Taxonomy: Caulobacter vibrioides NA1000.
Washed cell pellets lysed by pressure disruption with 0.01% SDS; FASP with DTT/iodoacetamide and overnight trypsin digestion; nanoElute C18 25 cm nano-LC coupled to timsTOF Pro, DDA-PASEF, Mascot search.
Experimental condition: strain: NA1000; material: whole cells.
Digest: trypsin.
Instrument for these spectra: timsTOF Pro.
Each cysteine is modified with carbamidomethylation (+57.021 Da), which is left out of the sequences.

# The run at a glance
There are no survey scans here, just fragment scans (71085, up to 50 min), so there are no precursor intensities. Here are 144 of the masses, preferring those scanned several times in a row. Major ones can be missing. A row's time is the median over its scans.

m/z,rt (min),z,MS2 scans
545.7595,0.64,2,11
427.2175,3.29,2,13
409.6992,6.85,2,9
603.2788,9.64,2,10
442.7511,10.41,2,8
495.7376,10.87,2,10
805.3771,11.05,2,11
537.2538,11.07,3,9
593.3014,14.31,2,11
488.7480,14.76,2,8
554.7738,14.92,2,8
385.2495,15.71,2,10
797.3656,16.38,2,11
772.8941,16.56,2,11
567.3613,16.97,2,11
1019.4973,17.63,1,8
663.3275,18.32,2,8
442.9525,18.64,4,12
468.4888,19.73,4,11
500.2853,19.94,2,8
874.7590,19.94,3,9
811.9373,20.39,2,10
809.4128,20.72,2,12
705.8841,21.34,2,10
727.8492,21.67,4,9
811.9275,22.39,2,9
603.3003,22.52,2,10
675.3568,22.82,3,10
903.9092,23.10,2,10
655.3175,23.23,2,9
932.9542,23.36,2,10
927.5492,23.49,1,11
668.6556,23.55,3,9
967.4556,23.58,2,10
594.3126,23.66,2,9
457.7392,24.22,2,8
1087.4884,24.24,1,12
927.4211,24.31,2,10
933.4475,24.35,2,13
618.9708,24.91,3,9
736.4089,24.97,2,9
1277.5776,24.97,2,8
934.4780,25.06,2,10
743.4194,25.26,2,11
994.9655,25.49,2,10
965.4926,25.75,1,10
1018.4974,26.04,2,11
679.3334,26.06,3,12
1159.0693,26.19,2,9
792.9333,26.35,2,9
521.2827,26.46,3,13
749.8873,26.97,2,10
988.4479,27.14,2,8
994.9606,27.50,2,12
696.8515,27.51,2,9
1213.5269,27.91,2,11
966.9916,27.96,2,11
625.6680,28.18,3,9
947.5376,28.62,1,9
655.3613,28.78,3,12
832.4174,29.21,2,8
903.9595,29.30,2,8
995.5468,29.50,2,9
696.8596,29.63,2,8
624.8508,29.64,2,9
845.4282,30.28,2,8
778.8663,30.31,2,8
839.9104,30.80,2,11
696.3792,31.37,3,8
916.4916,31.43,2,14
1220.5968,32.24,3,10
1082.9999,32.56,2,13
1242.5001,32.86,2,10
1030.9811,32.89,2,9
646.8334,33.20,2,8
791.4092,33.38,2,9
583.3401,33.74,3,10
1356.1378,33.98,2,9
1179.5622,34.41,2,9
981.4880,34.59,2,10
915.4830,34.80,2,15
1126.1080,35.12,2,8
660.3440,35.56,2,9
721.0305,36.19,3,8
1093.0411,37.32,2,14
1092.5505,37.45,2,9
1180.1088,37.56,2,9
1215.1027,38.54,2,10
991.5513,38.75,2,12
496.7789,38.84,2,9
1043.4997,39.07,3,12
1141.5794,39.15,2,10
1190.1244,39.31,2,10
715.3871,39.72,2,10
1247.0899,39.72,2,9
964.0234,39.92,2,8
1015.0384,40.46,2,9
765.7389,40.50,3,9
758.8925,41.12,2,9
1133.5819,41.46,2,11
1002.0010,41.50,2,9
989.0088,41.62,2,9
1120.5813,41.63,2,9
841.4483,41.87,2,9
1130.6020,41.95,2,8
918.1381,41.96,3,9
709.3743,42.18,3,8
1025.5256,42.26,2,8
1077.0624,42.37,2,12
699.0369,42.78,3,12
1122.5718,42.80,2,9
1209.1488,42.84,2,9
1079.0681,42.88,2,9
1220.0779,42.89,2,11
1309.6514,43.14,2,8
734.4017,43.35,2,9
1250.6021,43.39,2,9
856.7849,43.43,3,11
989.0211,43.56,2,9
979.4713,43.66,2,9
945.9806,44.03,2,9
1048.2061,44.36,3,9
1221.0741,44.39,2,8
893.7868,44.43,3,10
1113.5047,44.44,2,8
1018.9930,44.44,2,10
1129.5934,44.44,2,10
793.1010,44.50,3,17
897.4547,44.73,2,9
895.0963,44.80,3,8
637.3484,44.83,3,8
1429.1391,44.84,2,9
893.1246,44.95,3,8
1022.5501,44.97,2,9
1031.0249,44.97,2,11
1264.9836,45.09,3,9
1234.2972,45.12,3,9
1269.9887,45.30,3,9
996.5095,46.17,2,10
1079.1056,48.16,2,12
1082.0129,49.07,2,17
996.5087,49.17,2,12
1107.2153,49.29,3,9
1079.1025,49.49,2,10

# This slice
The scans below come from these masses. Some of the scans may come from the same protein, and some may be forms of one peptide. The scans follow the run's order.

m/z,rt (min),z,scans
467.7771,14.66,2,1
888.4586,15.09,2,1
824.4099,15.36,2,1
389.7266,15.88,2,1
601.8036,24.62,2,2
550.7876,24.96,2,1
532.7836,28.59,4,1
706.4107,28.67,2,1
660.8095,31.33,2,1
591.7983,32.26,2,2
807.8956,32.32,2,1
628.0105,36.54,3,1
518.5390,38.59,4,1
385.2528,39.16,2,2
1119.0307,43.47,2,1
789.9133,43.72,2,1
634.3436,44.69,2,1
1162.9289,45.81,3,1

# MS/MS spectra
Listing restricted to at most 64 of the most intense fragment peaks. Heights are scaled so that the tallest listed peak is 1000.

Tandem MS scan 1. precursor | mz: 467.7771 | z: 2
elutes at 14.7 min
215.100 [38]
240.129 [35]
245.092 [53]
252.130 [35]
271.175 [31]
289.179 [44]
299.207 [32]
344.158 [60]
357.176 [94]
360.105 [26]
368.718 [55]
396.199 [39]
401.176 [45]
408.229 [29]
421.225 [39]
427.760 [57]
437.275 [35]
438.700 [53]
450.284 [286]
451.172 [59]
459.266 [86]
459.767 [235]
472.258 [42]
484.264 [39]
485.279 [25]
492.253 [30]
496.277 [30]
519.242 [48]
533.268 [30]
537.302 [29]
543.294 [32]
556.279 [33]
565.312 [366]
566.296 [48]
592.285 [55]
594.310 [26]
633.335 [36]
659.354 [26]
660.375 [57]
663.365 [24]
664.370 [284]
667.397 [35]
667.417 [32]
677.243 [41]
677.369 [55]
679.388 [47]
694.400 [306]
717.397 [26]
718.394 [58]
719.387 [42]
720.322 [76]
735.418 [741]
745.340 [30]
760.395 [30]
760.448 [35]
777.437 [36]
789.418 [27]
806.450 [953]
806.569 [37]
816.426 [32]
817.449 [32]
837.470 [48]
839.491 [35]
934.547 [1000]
Proposed sequence: KAAVDFKR (prob. 99%)
Source protein: O-antigen polymerase (CCNA_00164, A0A0H3C5B6)
Fragment matches: precursor (934.55), y7 (806.45), y6 (735.42), y4 (565.31), y3 (450.28), y5 (664.37), internal AAVD (357.18), precursor-NH3^2+ (459.27), y6-NH3 (718.39), b7 (760.45), b3 (271.18), y7-NH3 (789.42), y6-H2O (717.40), b5 (485.28)

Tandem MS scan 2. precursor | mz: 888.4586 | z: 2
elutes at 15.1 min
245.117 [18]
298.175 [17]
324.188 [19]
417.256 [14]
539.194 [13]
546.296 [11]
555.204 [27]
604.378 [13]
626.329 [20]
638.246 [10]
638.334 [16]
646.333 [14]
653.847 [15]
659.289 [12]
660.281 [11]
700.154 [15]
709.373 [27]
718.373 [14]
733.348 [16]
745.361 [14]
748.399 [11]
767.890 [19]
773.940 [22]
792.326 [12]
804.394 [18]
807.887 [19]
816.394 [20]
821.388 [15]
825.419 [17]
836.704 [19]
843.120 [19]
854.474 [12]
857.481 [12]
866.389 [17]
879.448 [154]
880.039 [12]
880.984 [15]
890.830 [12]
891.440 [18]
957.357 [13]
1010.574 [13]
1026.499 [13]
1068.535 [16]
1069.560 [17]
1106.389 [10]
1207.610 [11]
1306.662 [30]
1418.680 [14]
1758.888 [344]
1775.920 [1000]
Proposed sequence: QIVETHGGTVHAENRK (prob. 90%)
Source protein: histidine kinase (chvG, A0A0H3C4S8)
Fragment matches: precursor (1775.92), precursor-H2O^2+ (879.45), y12 (1306.66), y14^2+ (767.89), b3-NH3 (324.19), b8-H2O (804.39), y3 (417.26), y13-NH3 (1418.68), y4 (546.30)

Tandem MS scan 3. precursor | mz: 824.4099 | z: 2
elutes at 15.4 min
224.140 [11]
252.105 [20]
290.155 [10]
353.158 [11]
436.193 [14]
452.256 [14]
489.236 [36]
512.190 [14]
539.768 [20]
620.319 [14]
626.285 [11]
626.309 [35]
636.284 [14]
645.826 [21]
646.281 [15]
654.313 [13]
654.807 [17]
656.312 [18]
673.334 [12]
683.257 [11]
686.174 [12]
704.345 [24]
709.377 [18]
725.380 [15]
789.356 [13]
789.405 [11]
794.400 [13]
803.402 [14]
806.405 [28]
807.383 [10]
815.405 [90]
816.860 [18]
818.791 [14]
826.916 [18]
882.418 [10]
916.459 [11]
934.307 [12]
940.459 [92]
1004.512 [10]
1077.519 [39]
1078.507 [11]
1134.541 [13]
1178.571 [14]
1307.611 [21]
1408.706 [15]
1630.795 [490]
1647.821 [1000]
Proposed sequence: QIVETHGGTVHAENR (prob. 99%)
Source protein: histidine kinase (chvG, A0A0H3C4S8)
Fragment matches: precursor (1647.82), y9 (940.46), precursor-H2O^2+ (815.41), y10 (1077.52), y4 (489.24), y5 (626.31), y12 (1307.61), y6 (725.38), b4-H2O (452.26), y11 (1178.57), y12^2+ (654.31), b2-H2O (224.14), b10-H2O (1004.51)

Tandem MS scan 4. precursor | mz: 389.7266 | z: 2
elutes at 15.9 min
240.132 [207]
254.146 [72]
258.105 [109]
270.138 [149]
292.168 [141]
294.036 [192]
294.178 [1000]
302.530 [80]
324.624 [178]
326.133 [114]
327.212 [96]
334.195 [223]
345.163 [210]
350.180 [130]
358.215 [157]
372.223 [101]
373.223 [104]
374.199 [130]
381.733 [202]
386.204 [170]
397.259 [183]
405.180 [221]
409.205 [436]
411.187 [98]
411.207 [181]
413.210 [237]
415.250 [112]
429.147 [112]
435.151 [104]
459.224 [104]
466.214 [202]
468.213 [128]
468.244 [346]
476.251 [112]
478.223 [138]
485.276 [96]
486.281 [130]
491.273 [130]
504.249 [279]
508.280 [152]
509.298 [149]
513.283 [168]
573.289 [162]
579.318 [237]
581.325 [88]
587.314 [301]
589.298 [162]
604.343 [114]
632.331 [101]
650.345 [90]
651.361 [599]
Compared with scan 1, this peptide measures about 156.10 Da lighter. Shared peaks include scan 1's b5. Moved by the same mass: that scan's y3 to 294.18 (y2 here), y4 to 409.21 (y3 here), y5 to 508.28 (y4 here), y6 to 579.32 (y5 here), y7 to 650.35 (y6 here).
Proposed sequence: KAAVDFK (prob. 99%)
Source protein: O-antigen polymerase (CCNA_00164, A0A0H3C5B6)
Fragment matches: y2 (294.18), y3 (409.21), b5-NH3 (468.24), y5 (579.32), y4 (508.28), a6 (604.34), b6 (632.33), b5 (485.28), y6 (650.35), b3-NH3 (254.15)

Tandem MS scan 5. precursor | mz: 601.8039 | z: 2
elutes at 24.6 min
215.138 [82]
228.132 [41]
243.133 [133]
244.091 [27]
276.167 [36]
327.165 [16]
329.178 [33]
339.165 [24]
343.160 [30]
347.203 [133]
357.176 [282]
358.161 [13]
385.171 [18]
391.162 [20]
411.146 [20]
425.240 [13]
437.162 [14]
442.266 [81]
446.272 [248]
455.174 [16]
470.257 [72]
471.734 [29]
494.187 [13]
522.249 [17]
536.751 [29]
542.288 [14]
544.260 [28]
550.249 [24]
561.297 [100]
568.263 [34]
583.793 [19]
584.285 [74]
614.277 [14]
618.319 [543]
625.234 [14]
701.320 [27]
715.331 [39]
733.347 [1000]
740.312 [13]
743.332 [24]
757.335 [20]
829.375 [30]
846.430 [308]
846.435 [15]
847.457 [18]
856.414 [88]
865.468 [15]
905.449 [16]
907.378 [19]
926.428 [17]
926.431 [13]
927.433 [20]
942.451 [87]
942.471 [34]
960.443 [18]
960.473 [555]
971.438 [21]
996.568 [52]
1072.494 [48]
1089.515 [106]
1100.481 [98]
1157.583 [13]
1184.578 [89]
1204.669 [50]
Proposed sequence: LENLDGDVATR (prob. 99%)
Source protein: O-antigen polymerase (CCNA_00164, A0A0H3C5B6)
Fragment matches: y7 (733.35), y9 (960.47), y6 (618.32), y8 (846.43), b3 (357.18), y4 (446.27), b2 (243.13), y3 (347.20), y10 (1089.52), y5 (561.30), a2 (215.14), a4 (442.27), b4 (470.26), y10-NH3 (1072.49), internal NL (228.13), y7-H2O (715.33), y2 (276.17), b5-NH3 (568.26), y9-H2O (942.47), a3 (329.18), internal NLD (343.16), y10-NH3^2+ (536.75), y9-H2O^2+ (471.73), internal EN (244.09), b3-H2O (339.17), b7 (757.34), b9 (927.43), b7-NH3 (740.31)

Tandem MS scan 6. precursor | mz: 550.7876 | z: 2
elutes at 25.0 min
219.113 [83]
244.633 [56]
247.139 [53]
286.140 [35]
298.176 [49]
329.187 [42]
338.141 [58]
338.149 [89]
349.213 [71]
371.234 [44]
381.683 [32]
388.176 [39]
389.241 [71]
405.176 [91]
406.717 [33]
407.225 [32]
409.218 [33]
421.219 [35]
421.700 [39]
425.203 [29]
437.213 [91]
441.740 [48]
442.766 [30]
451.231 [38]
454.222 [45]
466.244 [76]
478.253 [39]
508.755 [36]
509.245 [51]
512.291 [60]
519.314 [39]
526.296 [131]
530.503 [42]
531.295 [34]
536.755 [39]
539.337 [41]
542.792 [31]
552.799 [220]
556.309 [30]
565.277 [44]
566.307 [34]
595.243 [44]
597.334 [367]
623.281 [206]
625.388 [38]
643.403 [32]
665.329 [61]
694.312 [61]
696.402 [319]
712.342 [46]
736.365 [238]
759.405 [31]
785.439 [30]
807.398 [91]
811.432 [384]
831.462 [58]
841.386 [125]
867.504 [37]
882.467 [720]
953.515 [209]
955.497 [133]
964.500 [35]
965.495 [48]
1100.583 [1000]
Proposed sequence: FAADVAHEIK (prob. 99%)
Source protein: histidine kinase (chvG, A0A0H3C4S8)
Fragment matches: y8 (882.47), y7 (811.43), y5 (597.33), y6 (696.40), y9 (953.52), y4 (526.30), b8 (841.39), b4 (405.18), internal VAHE (437.21), internal AHE (338.15), b2 (219.11), y3 (389.24), y8^2+ (441.74), b7 (712.34), y3-H2O (371.23), internal AHEI (451.23), internal ADV (286.14)

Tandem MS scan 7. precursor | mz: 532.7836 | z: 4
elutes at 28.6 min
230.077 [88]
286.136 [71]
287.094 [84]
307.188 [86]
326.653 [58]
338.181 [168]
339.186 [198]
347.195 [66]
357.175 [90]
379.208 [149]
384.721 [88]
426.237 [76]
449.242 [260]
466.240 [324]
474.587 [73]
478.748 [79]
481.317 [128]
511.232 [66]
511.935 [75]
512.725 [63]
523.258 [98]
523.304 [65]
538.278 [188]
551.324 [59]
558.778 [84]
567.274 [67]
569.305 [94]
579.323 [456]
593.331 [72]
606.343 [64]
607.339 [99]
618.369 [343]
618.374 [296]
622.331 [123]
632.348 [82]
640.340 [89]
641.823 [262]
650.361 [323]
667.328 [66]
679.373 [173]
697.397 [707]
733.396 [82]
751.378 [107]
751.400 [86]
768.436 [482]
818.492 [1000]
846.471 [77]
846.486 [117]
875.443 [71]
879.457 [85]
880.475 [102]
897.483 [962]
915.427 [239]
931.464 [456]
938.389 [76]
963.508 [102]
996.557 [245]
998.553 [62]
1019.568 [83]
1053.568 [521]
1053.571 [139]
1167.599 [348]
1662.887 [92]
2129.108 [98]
Proposed sequence: no confident match

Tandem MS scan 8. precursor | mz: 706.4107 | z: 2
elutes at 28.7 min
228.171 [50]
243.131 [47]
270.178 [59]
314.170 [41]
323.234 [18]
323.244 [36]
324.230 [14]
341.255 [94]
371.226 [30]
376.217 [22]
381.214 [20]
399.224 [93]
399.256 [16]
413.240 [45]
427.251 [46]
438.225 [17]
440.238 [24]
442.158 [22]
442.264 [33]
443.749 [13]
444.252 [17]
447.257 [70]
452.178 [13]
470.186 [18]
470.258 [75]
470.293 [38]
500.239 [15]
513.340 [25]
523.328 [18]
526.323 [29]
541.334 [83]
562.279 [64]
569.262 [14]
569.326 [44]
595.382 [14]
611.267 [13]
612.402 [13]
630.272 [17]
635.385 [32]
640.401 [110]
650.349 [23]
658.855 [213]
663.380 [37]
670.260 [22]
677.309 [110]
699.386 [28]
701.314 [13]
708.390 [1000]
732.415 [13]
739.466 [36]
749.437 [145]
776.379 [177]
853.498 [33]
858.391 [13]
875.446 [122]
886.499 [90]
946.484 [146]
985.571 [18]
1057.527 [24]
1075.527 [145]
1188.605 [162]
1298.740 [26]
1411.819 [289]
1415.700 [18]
Proposed sequence: LEAIVHPLVGAHR (prob. 90%)
Source protein: Dephospho-CoA kinase (coaE, P58100)
Fragment matches: precursor (1411.82), y7 (749.44), y8 (886.50), b2 (243.13), b4 (427.25), b3 (314.17), b6 (663.38), a6 (635.39), b5 (526.32), y12 (1298.74), y4 (440.24), y9 (985.57), a4 (399.26), y7-NH3 (732.42), y8^2+ (443.75)

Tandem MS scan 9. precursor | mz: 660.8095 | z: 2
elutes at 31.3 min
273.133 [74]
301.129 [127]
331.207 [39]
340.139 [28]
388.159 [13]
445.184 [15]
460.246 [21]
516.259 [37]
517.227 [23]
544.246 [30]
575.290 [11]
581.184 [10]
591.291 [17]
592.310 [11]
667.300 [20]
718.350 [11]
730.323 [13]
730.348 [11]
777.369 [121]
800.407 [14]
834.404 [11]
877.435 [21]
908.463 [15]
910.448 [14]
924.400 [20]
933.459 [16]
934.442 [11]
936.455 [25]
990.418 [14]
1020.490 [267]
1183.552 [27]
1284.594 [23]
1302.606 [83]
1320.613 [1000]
Proposed sequence: HYSGVWMEVGR (prob. 99%)
Source protein: Outer membrane lipoprotein Blc (CCNA_03011, A0A0H3CC38)
Fragment matches: precursor (1320.61), y9 (1020.49), b2 (301.13), y6 (777.37), a2 (273.13), y3 (331.21), a5 (516.26), b5 (544.25), y10 (1183.55), y4 (460.25), y5 (591.29), y8 (933.46), b4 (445.18), b8 (990.42), b3 (388.16), b6 (730.32)

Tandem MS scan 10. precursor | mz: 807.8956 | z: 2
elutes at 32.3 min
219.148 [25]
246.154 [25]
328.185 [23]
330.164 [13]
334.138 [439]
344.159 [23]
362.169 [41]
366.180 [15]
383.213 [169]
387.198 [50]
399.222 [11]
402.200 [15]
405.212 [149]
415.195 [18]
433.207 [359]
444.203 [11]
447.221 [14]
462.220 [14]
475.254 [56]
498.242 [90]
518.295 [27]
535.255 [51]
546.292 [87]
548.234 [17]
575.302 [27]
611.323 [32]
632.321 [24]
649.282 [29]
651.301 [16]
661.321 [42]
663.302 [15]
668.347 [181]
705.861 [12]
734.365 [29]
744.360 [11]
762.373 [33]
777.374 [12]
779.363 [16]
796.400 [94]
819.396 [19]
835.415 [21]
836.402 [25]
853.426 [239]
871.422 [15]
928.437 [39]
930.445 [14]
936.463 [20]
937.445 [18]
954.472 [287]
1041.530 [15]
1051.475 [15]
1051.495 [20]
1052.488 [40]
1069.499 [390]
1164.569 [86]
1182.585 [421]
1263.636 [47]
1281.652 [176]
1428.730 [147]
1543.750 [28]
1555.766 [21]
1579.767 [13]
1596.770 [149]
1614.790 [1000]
Proposed sequence: ADFVIDTGQGLDHAR (prob. 99%)
Source protein: Dephospho-CoA kinase (coaE, P58100)
Fragment matches: precursor (1614.79), b3 (334.14), y11 (1182.59), y10 (1069.50), b4 (433.21), y9 (954.47), y8 (853.43), y6 (668.35), y12 (1281.65), y3 (383.21), a4 (405.21), y13 (1428.73), y7 (796.40), y4 (498.24), b5 (546.29), y11-H2O (1164.57), internal DFVI (475.25), y10^2+ (535.26), y12-H2O (1263.64), b6 (661.32), internal DFV (362.17), y10-NH3 (1052.49), b7 (762.37), y5 (611.32), y14 (1543.75), a5 (518.30), y2 (246.15), y8-NH3 (836.40), y12-H2O^2+ (632.32), internal VID (328.19), y8-H2O (835.42), y10-H2O (1051.50), y9-H2O (936.46), b8 (819.40), y9-NH3 (937.45), b4-H2O (415.20), internal IDT (330.16), y13-H2O^2+ (705.86), b7-H2O (744.36)
Likely also present: STTTALIGHLCASAGR [z=2] - b5 (462.22), b6 (575.30), y7 (734.37), y8 (871.42), y9 (928.44), y10 (1041.53)

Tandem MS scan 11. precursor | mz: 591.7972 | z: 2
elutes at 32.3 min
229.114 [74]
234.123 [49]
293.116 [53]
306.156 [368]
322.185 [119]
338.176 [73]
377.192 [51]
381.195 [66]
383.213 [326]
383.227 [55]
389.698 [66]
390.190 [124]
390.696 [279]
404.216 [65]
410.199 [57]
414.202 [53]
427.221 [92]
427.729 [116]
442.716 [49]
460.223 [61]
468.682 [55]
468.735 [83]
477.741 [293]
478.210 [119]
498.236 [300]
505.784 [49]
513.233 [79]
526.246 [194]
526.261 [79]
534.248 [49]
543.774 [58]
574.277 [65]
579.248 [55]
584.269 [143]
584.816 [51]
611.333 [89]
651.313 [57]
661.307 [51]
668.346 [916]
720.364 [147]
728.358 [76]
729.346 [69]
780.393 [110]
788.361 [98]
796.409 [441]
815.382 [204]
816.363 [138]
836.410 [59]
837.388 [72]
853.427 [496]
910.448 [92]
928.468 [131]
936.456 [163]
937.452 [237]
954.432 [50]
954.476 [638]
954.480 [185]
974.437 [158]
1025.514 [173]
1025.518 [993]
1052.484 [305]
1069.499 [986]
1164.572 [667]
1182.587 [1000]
Compared with scan 10, the neutral mass is about 432.20 Da lighter. Recurring here: scan 10's y3, y4, y5, y6, y7, y8, y9 and y10.
Proposed sequence: IDTGQGLDHAR (prob. 99%)
Source protein: Dephospho-CoA kinase (coaE, P58100)
Fragment matches: precursor (1182.59), y10 (1069.50), y6 (668.35), y9 (954.48), y8 (853.43), y7 (796.41), y3 (383.21), y10-NH3 (1052.48), y4 (498.24), y9^2+ (477.74), b9 (937.45), y10-H2O^2+ (526.25), y9-H2O (936.46), y7-NH3^2+ (390.19), y8^2+ (427.22), y5 (611.33), y9-H2O^2+ (468.74), y7-H2O^2+ (389.70), b9-H2O^2+ (460.22), y8-NH3 (836.41), y6-NH3 (651.31)

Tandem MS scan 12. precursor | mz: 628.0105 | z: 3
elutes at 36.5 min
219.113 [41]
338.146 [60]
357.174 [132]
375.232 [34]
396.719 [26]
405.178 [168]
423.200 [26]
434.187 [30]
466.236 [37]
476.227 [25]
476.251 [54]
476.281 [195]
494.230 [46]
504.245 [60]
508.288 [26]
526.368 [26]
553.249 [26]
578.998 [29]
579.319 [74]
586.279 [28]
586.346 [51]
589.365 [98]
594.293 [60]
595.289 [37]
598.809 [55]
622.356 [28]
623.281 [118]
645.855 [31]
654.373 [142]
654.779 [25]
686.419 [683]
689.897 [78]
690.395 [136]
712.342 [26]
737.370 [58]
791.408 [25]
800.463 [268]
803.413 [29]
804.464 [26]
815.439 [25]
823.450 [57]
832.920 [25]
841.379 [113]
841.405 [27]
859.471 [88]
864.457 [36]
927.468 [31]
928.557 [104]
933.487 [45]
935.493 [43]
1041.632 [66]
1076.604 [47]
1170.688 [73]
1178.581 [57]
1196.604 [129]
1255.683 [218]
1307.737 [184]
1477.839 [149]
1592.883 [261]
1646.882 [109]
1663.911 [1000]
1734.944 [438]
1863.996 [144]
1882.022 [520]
Against scan 6, this peptide measures about 781.45 Da heavier. Recurring here: scan 6's b2, b4, b7 and b8. Moved by the same mass: that scan's y3 to 1170.69 (y10 here), y4 to 1307.74 (y11 here), y6 to 1477.84 (y13 here), y7 to 1592.88 (y14 here), y8 to 1663.91 (y15 here).
Proposed sequence: FAADVAHEIKNPLTSIR (prob. 99%)
Source protein: histidine kinase (chvG, A0A0H3C4S8)
Fragment matches: y15 (1663.91), y6 (686.42), precursor (1882.02), y16 (1734.94), y7 (800.46), y14 (1592.88), y4 (476.28), y11 (1307.74), b4 (405.18), y13 (1477.84), y11^2+ (654.37), internal AADV (357.17), b11 (1196.60), b8 (841.38), y15-NH3 (1646.88), y8 (928.56), y5 (589.37), y16-NH3^2+ (859.47), y12^2+ (689.90), y10 (1170.69), y9 (1041.63), internal AHE (338.15), b5 (504.25), b11-H2O (1178.58), y15-H2O^2+ (823.45), b11^2+ (598.81), a5 (476.25), b2 (219.11), y3 (375.23), y11-NH3^2+ (645.86), internal HEIK (508.29), internal DVAH (423.20), b7 (712.34)

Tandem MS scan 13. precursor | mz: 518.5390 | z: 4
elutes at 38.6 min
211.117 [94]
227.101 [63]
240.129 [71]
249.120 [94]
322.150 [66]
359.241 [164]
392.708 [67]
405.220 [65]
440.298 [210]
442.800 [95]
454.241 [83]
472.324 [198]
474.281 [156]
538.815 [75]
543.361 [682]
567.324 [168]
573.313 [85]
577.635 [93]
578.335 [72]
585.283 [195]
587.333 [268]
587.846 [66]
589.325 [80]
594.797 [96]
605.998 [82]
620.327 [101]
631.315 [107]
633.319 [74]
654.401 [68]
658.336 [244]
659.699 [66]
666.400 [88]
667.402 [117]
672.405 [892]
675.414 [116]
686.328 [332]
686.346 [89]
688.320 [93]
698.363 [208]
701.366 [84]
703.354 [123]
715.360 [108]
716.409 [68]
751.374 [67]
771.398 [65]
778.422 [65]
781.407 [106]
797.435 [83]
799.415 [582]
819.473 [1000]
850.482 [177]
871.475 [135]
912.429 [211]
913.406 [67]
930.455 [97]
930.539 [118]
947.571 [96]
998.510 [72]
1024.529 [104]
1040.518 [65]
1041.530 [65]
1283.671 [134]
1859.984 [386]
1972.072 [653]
Proposed sequence: VLARPEMTPEKFEAILAR (prob. 99%)
Source protein: Dephospho-CoA kinase (coaE, P58100)
Fragment matches: y7 (819.47), y6 (672.41), y5 (543.36), y17 (1972.07), y10^2+ (587.33), b4 (440.30), y4 (472.32), y3 (359.24), y8-NH3 (930.54), y16^3+ (620.33), y8 (947.57), b6 (666.40), internal ARPE (454.24), b7 (797.44), y9^2+ (538.82), y10-H2O^2+ (578.34), y6-H2O (654.40), internal PE (227.10)

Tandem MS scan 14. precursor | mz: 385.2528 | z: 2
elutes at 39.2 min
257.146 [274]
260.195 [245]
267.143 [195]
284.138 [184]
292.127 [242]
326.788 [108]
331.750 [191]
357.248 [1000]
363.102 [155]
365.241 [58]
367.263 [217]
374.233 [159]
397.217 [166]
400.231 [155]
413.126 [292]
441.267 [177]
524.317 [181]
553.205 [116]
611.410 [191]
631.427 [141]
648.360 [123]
Proposed sequence: none found

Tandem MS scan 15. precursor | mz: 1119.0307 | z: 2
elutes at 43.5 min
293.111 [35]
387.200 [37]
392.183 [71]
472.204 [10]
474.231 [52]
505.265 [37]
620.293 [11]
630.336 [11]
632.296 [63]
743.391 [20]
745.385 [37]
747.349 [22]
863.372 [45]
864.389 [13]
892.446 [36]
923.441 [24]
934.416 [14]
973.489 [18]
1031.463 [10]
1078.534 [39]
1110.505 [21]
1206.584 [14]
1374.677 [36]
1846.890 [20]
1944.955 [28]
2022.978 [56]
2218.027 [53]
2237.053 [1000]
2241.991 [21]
Proposed sequence: YEVLDQDPAGAWFISASPDR (prob. 99%)
Source protein: Outer membrane lipoprotein Blc (CCNA_03011, A0A0H3CC38)
Fragment matches: precursor (2237.05), b3 (392.18), y6 (632.30), y4 (474.23), b7 (863.37), y9 (1078.53), b4 (505.27), y7 (745.39), y3 (387.20), y8 (892.45), y13 (1374.68), b2 (293.11), y18 (1944.96), y17^2+ (923.44), precursor-NH3^2+ (1110.51), y11 (1206.58), b5 (620.29), b9 (1031.46), internal LDQD (472.20)

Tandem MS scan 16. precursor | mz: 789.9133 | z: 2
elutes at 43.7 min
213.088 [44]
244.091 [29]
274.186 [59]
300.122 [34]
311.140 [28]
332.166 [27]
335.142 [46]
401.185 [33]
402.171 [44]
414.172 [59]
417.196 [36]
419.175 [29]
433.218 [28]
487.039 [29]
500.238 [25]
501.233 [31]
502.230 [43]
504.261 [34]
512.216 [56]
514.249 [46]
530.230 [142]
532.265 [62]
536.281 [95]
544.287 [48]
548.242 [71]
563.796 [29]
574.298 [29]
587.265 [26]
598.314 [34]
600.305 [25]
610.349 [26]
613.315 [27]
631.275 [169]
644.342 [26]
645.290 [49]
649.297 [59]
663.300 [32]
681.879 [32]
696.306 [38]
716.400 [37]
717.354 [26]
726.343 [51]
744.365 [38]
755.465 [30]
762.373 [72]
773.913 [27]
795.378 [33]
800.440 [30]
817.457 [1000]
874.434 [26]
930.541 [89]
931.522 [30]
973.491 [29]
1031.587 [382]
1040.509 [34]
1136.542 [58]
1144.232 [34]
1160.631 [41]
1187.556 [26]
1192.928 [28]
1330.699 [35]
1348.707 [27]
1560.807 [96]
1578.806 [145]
Proposed sequence: VMTSETLPALFDVR (prob. 99%)
Source protein: O-antigen polymerase (CCNA_00164, A0A0H3C5B6)
Fragment matches: y7 (817.46), y9 (1031.59), b6-H2O (631.28), b5-H2O (530.23), y4 (536.28), y8 (930.54), b7 (762.37), b5 (548.24), y2 (274.19), b6 (649.30), y10 (1160.63), b7-H2O (744.37), y12-H2O (1330.70), b4-H2O (401.19), y7-NH3 (800.44), internal TSET (419.18), b3 (332.17), y12 (1348.71)

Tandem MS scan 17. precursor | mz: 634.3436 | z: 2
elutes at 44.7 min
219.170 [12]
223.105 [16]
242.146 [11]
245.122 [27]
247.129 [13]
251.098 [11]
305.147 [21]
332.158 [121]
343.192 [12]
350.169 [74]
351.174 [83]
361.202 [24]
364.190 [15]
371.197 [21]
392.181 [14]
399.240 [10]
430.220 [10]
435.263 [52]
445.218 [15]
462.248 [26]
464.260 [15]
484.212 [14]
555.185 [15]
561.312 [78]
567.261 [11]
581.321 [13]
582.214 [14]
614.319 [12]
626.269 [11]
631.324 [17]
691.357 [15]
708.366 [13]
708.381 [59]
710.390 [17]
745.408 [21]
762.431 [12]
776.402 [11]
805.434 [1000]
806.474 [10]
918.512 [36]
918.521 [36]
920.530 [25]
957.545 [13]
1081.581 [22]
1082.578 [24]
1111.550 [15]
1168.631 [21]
Proposed sequence: VSYLPFVTWR (prob. 99%)
Source protein: Outer membrane lipoprotein Blc (CCNA_03011, A0A0H3CC38)
Fragment matches: y6 (805.43), b3-H2O (332.16), y4 (561.31), b3 (350.17), y5 (708.38), y7 (918.52), y3 (462.25), y2 (361.20), y8 iso1 (1082.58), y8 (1081.58), y9 (1168.63), internal PFVTW (631.32), y5-NH3 (691.36), y3-NH3 (445.22)

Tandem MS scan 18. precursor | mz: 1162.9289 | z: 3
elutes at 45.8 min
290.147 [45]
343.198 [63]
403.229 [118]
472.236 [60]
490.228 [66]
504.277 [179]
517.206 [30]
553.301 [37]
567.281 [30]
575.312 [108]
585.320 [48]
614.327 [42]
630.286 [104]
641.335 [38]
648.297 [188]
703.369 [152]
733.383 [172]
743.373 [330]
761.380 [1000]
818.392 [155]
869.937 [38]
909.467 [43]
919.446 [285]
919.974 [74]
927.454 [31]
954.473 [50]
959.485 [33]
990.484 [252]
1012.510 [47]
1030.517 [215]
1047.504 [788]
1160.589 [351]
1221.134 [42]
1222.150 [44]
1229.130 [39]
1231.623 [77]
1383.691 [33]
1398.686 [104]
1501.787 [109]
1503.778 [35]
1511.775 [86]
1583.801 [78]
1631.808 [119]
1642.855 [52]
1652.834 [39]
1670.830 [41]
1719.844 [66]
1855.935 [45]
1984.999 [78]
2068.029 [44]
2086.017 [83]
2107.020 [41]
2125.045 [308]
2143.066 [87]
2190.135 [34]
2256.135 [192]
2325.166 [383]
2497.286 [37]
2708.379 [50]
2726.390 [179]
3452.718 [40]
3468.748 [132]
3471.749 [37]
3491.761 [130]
Proposed sequence: FGGDLSALPTAPAEALASSVETGLAIGATDQATLDR (prob. 99%)
Source protein: O-antigen polymerase (CCNA_00164, A0A0H3C5B6)
Fragment matches: b8 (761.38), y10 (1047.50), y11 (1160.59), b8-H2O (743.37), b23-H2O (2125.05), y8 (919.45), y9 (990.48), b11 (1030.52), b24 (2256.14), b7 (648.30), y4 (504.28), y28 (2726.39), a8 (733.38), y7 (818.39), y6 (703.37), y16 (1631.81), y3 (403.23), y5 (575.31), b15 (1398.69), b7-H2O (630.29), b23 (2143.07), b16 (1511.78), b22 (2086.02), b21 (1985.00), y12 (1231.62), b5 (490.23), internal ALAS (343.20), y28-H2O (2708.38), b11-H2O (1012.51), b20 (1855.94), y2 (290.15), b22-H2O (2068.03), y18^2+ (909.47), y25^2+ (1229.13), b27 (2497.29), b10 (959.49)

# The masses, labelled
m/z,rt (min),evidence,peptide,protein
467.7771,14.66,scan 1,KAAVDFKR,O-antigen polymerase (A0A0H3C5B6)
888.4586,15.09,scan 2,QIVETHGGTVHAENRK,chvG
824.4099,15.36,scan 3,QIVETHGGTVHAENR,chvG
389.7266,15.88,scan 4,KAAVDFK,O-antigen polymerase (A0A0H3C5B6)
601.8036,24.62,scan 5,LENLDGDVATR,O-antigen polymerase (A0A0H3C5B6)
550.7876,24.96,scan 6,FAADVAHEIK,chvG
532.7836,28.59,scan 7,not assigned,-
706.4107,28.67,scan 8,LEAIVHPLVGAHR,coaE
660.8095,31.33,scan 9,HYSGVWMEVGR,Outer membrane lipoprotein Blc (A0A0H3CC38)
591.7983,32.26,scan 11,IDTGQGLDHAR,coaE
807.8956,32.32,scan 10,ADFVIDTGQGLDHAR,coaE
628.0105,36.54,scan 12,FAADVAHEIKNPLTSIR,chvG
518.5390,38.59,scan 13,VLARPEMTPEKFEAILAR,coaE
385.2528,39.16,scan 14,not assigned,-
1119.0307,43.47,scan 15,YEVLDQDPAGAWFISASPDR,Outer membrane lipoprotein Blc (A0A0H3CC38)
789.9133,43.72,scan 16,VMTSETLPALFDVR,O-antigen polymerase (A0A0H3C5B6)
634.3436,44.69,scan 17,VSYLPFVTWR,Outer membrane lipoprotein Blc (A0A0H3CC38)
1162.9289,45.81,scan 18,FGGDLSALPTAPAEALASSVETGLAIGATDQATLDR,O-antigen polymerase (A0A0H3C5B6)

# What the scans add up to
- Scans 1, 4, 5, 16 and 18: 5 peptides of O-antigen polymerase (CCNA_00164, A0A0H3C5B6). These scans cover residues 307-317, 348-361, 483-518 and 540-547 of its 641 residues.
- Scans 2, 3, 6 and 12: 4 peptides of histidine kinase (chvG, A0A0H3C4S8). These scans cover residues 303-319 and 499-514 of its 534 residues.
- Scans 8, 10, 11 and 13: 4 peptides of Dephospho-CoA kinase (coaE, P58100). These scans cover residues 81-93, 141-158 and 169-183 of its 199 residues.
- Scans 9, 15 and 17: 3 peptides of Outer membrane lipoprotein Blc (CCNA_03011, A0A0H3CC38). These scans cover residues 29-39 and 98-127 of its 169 residues.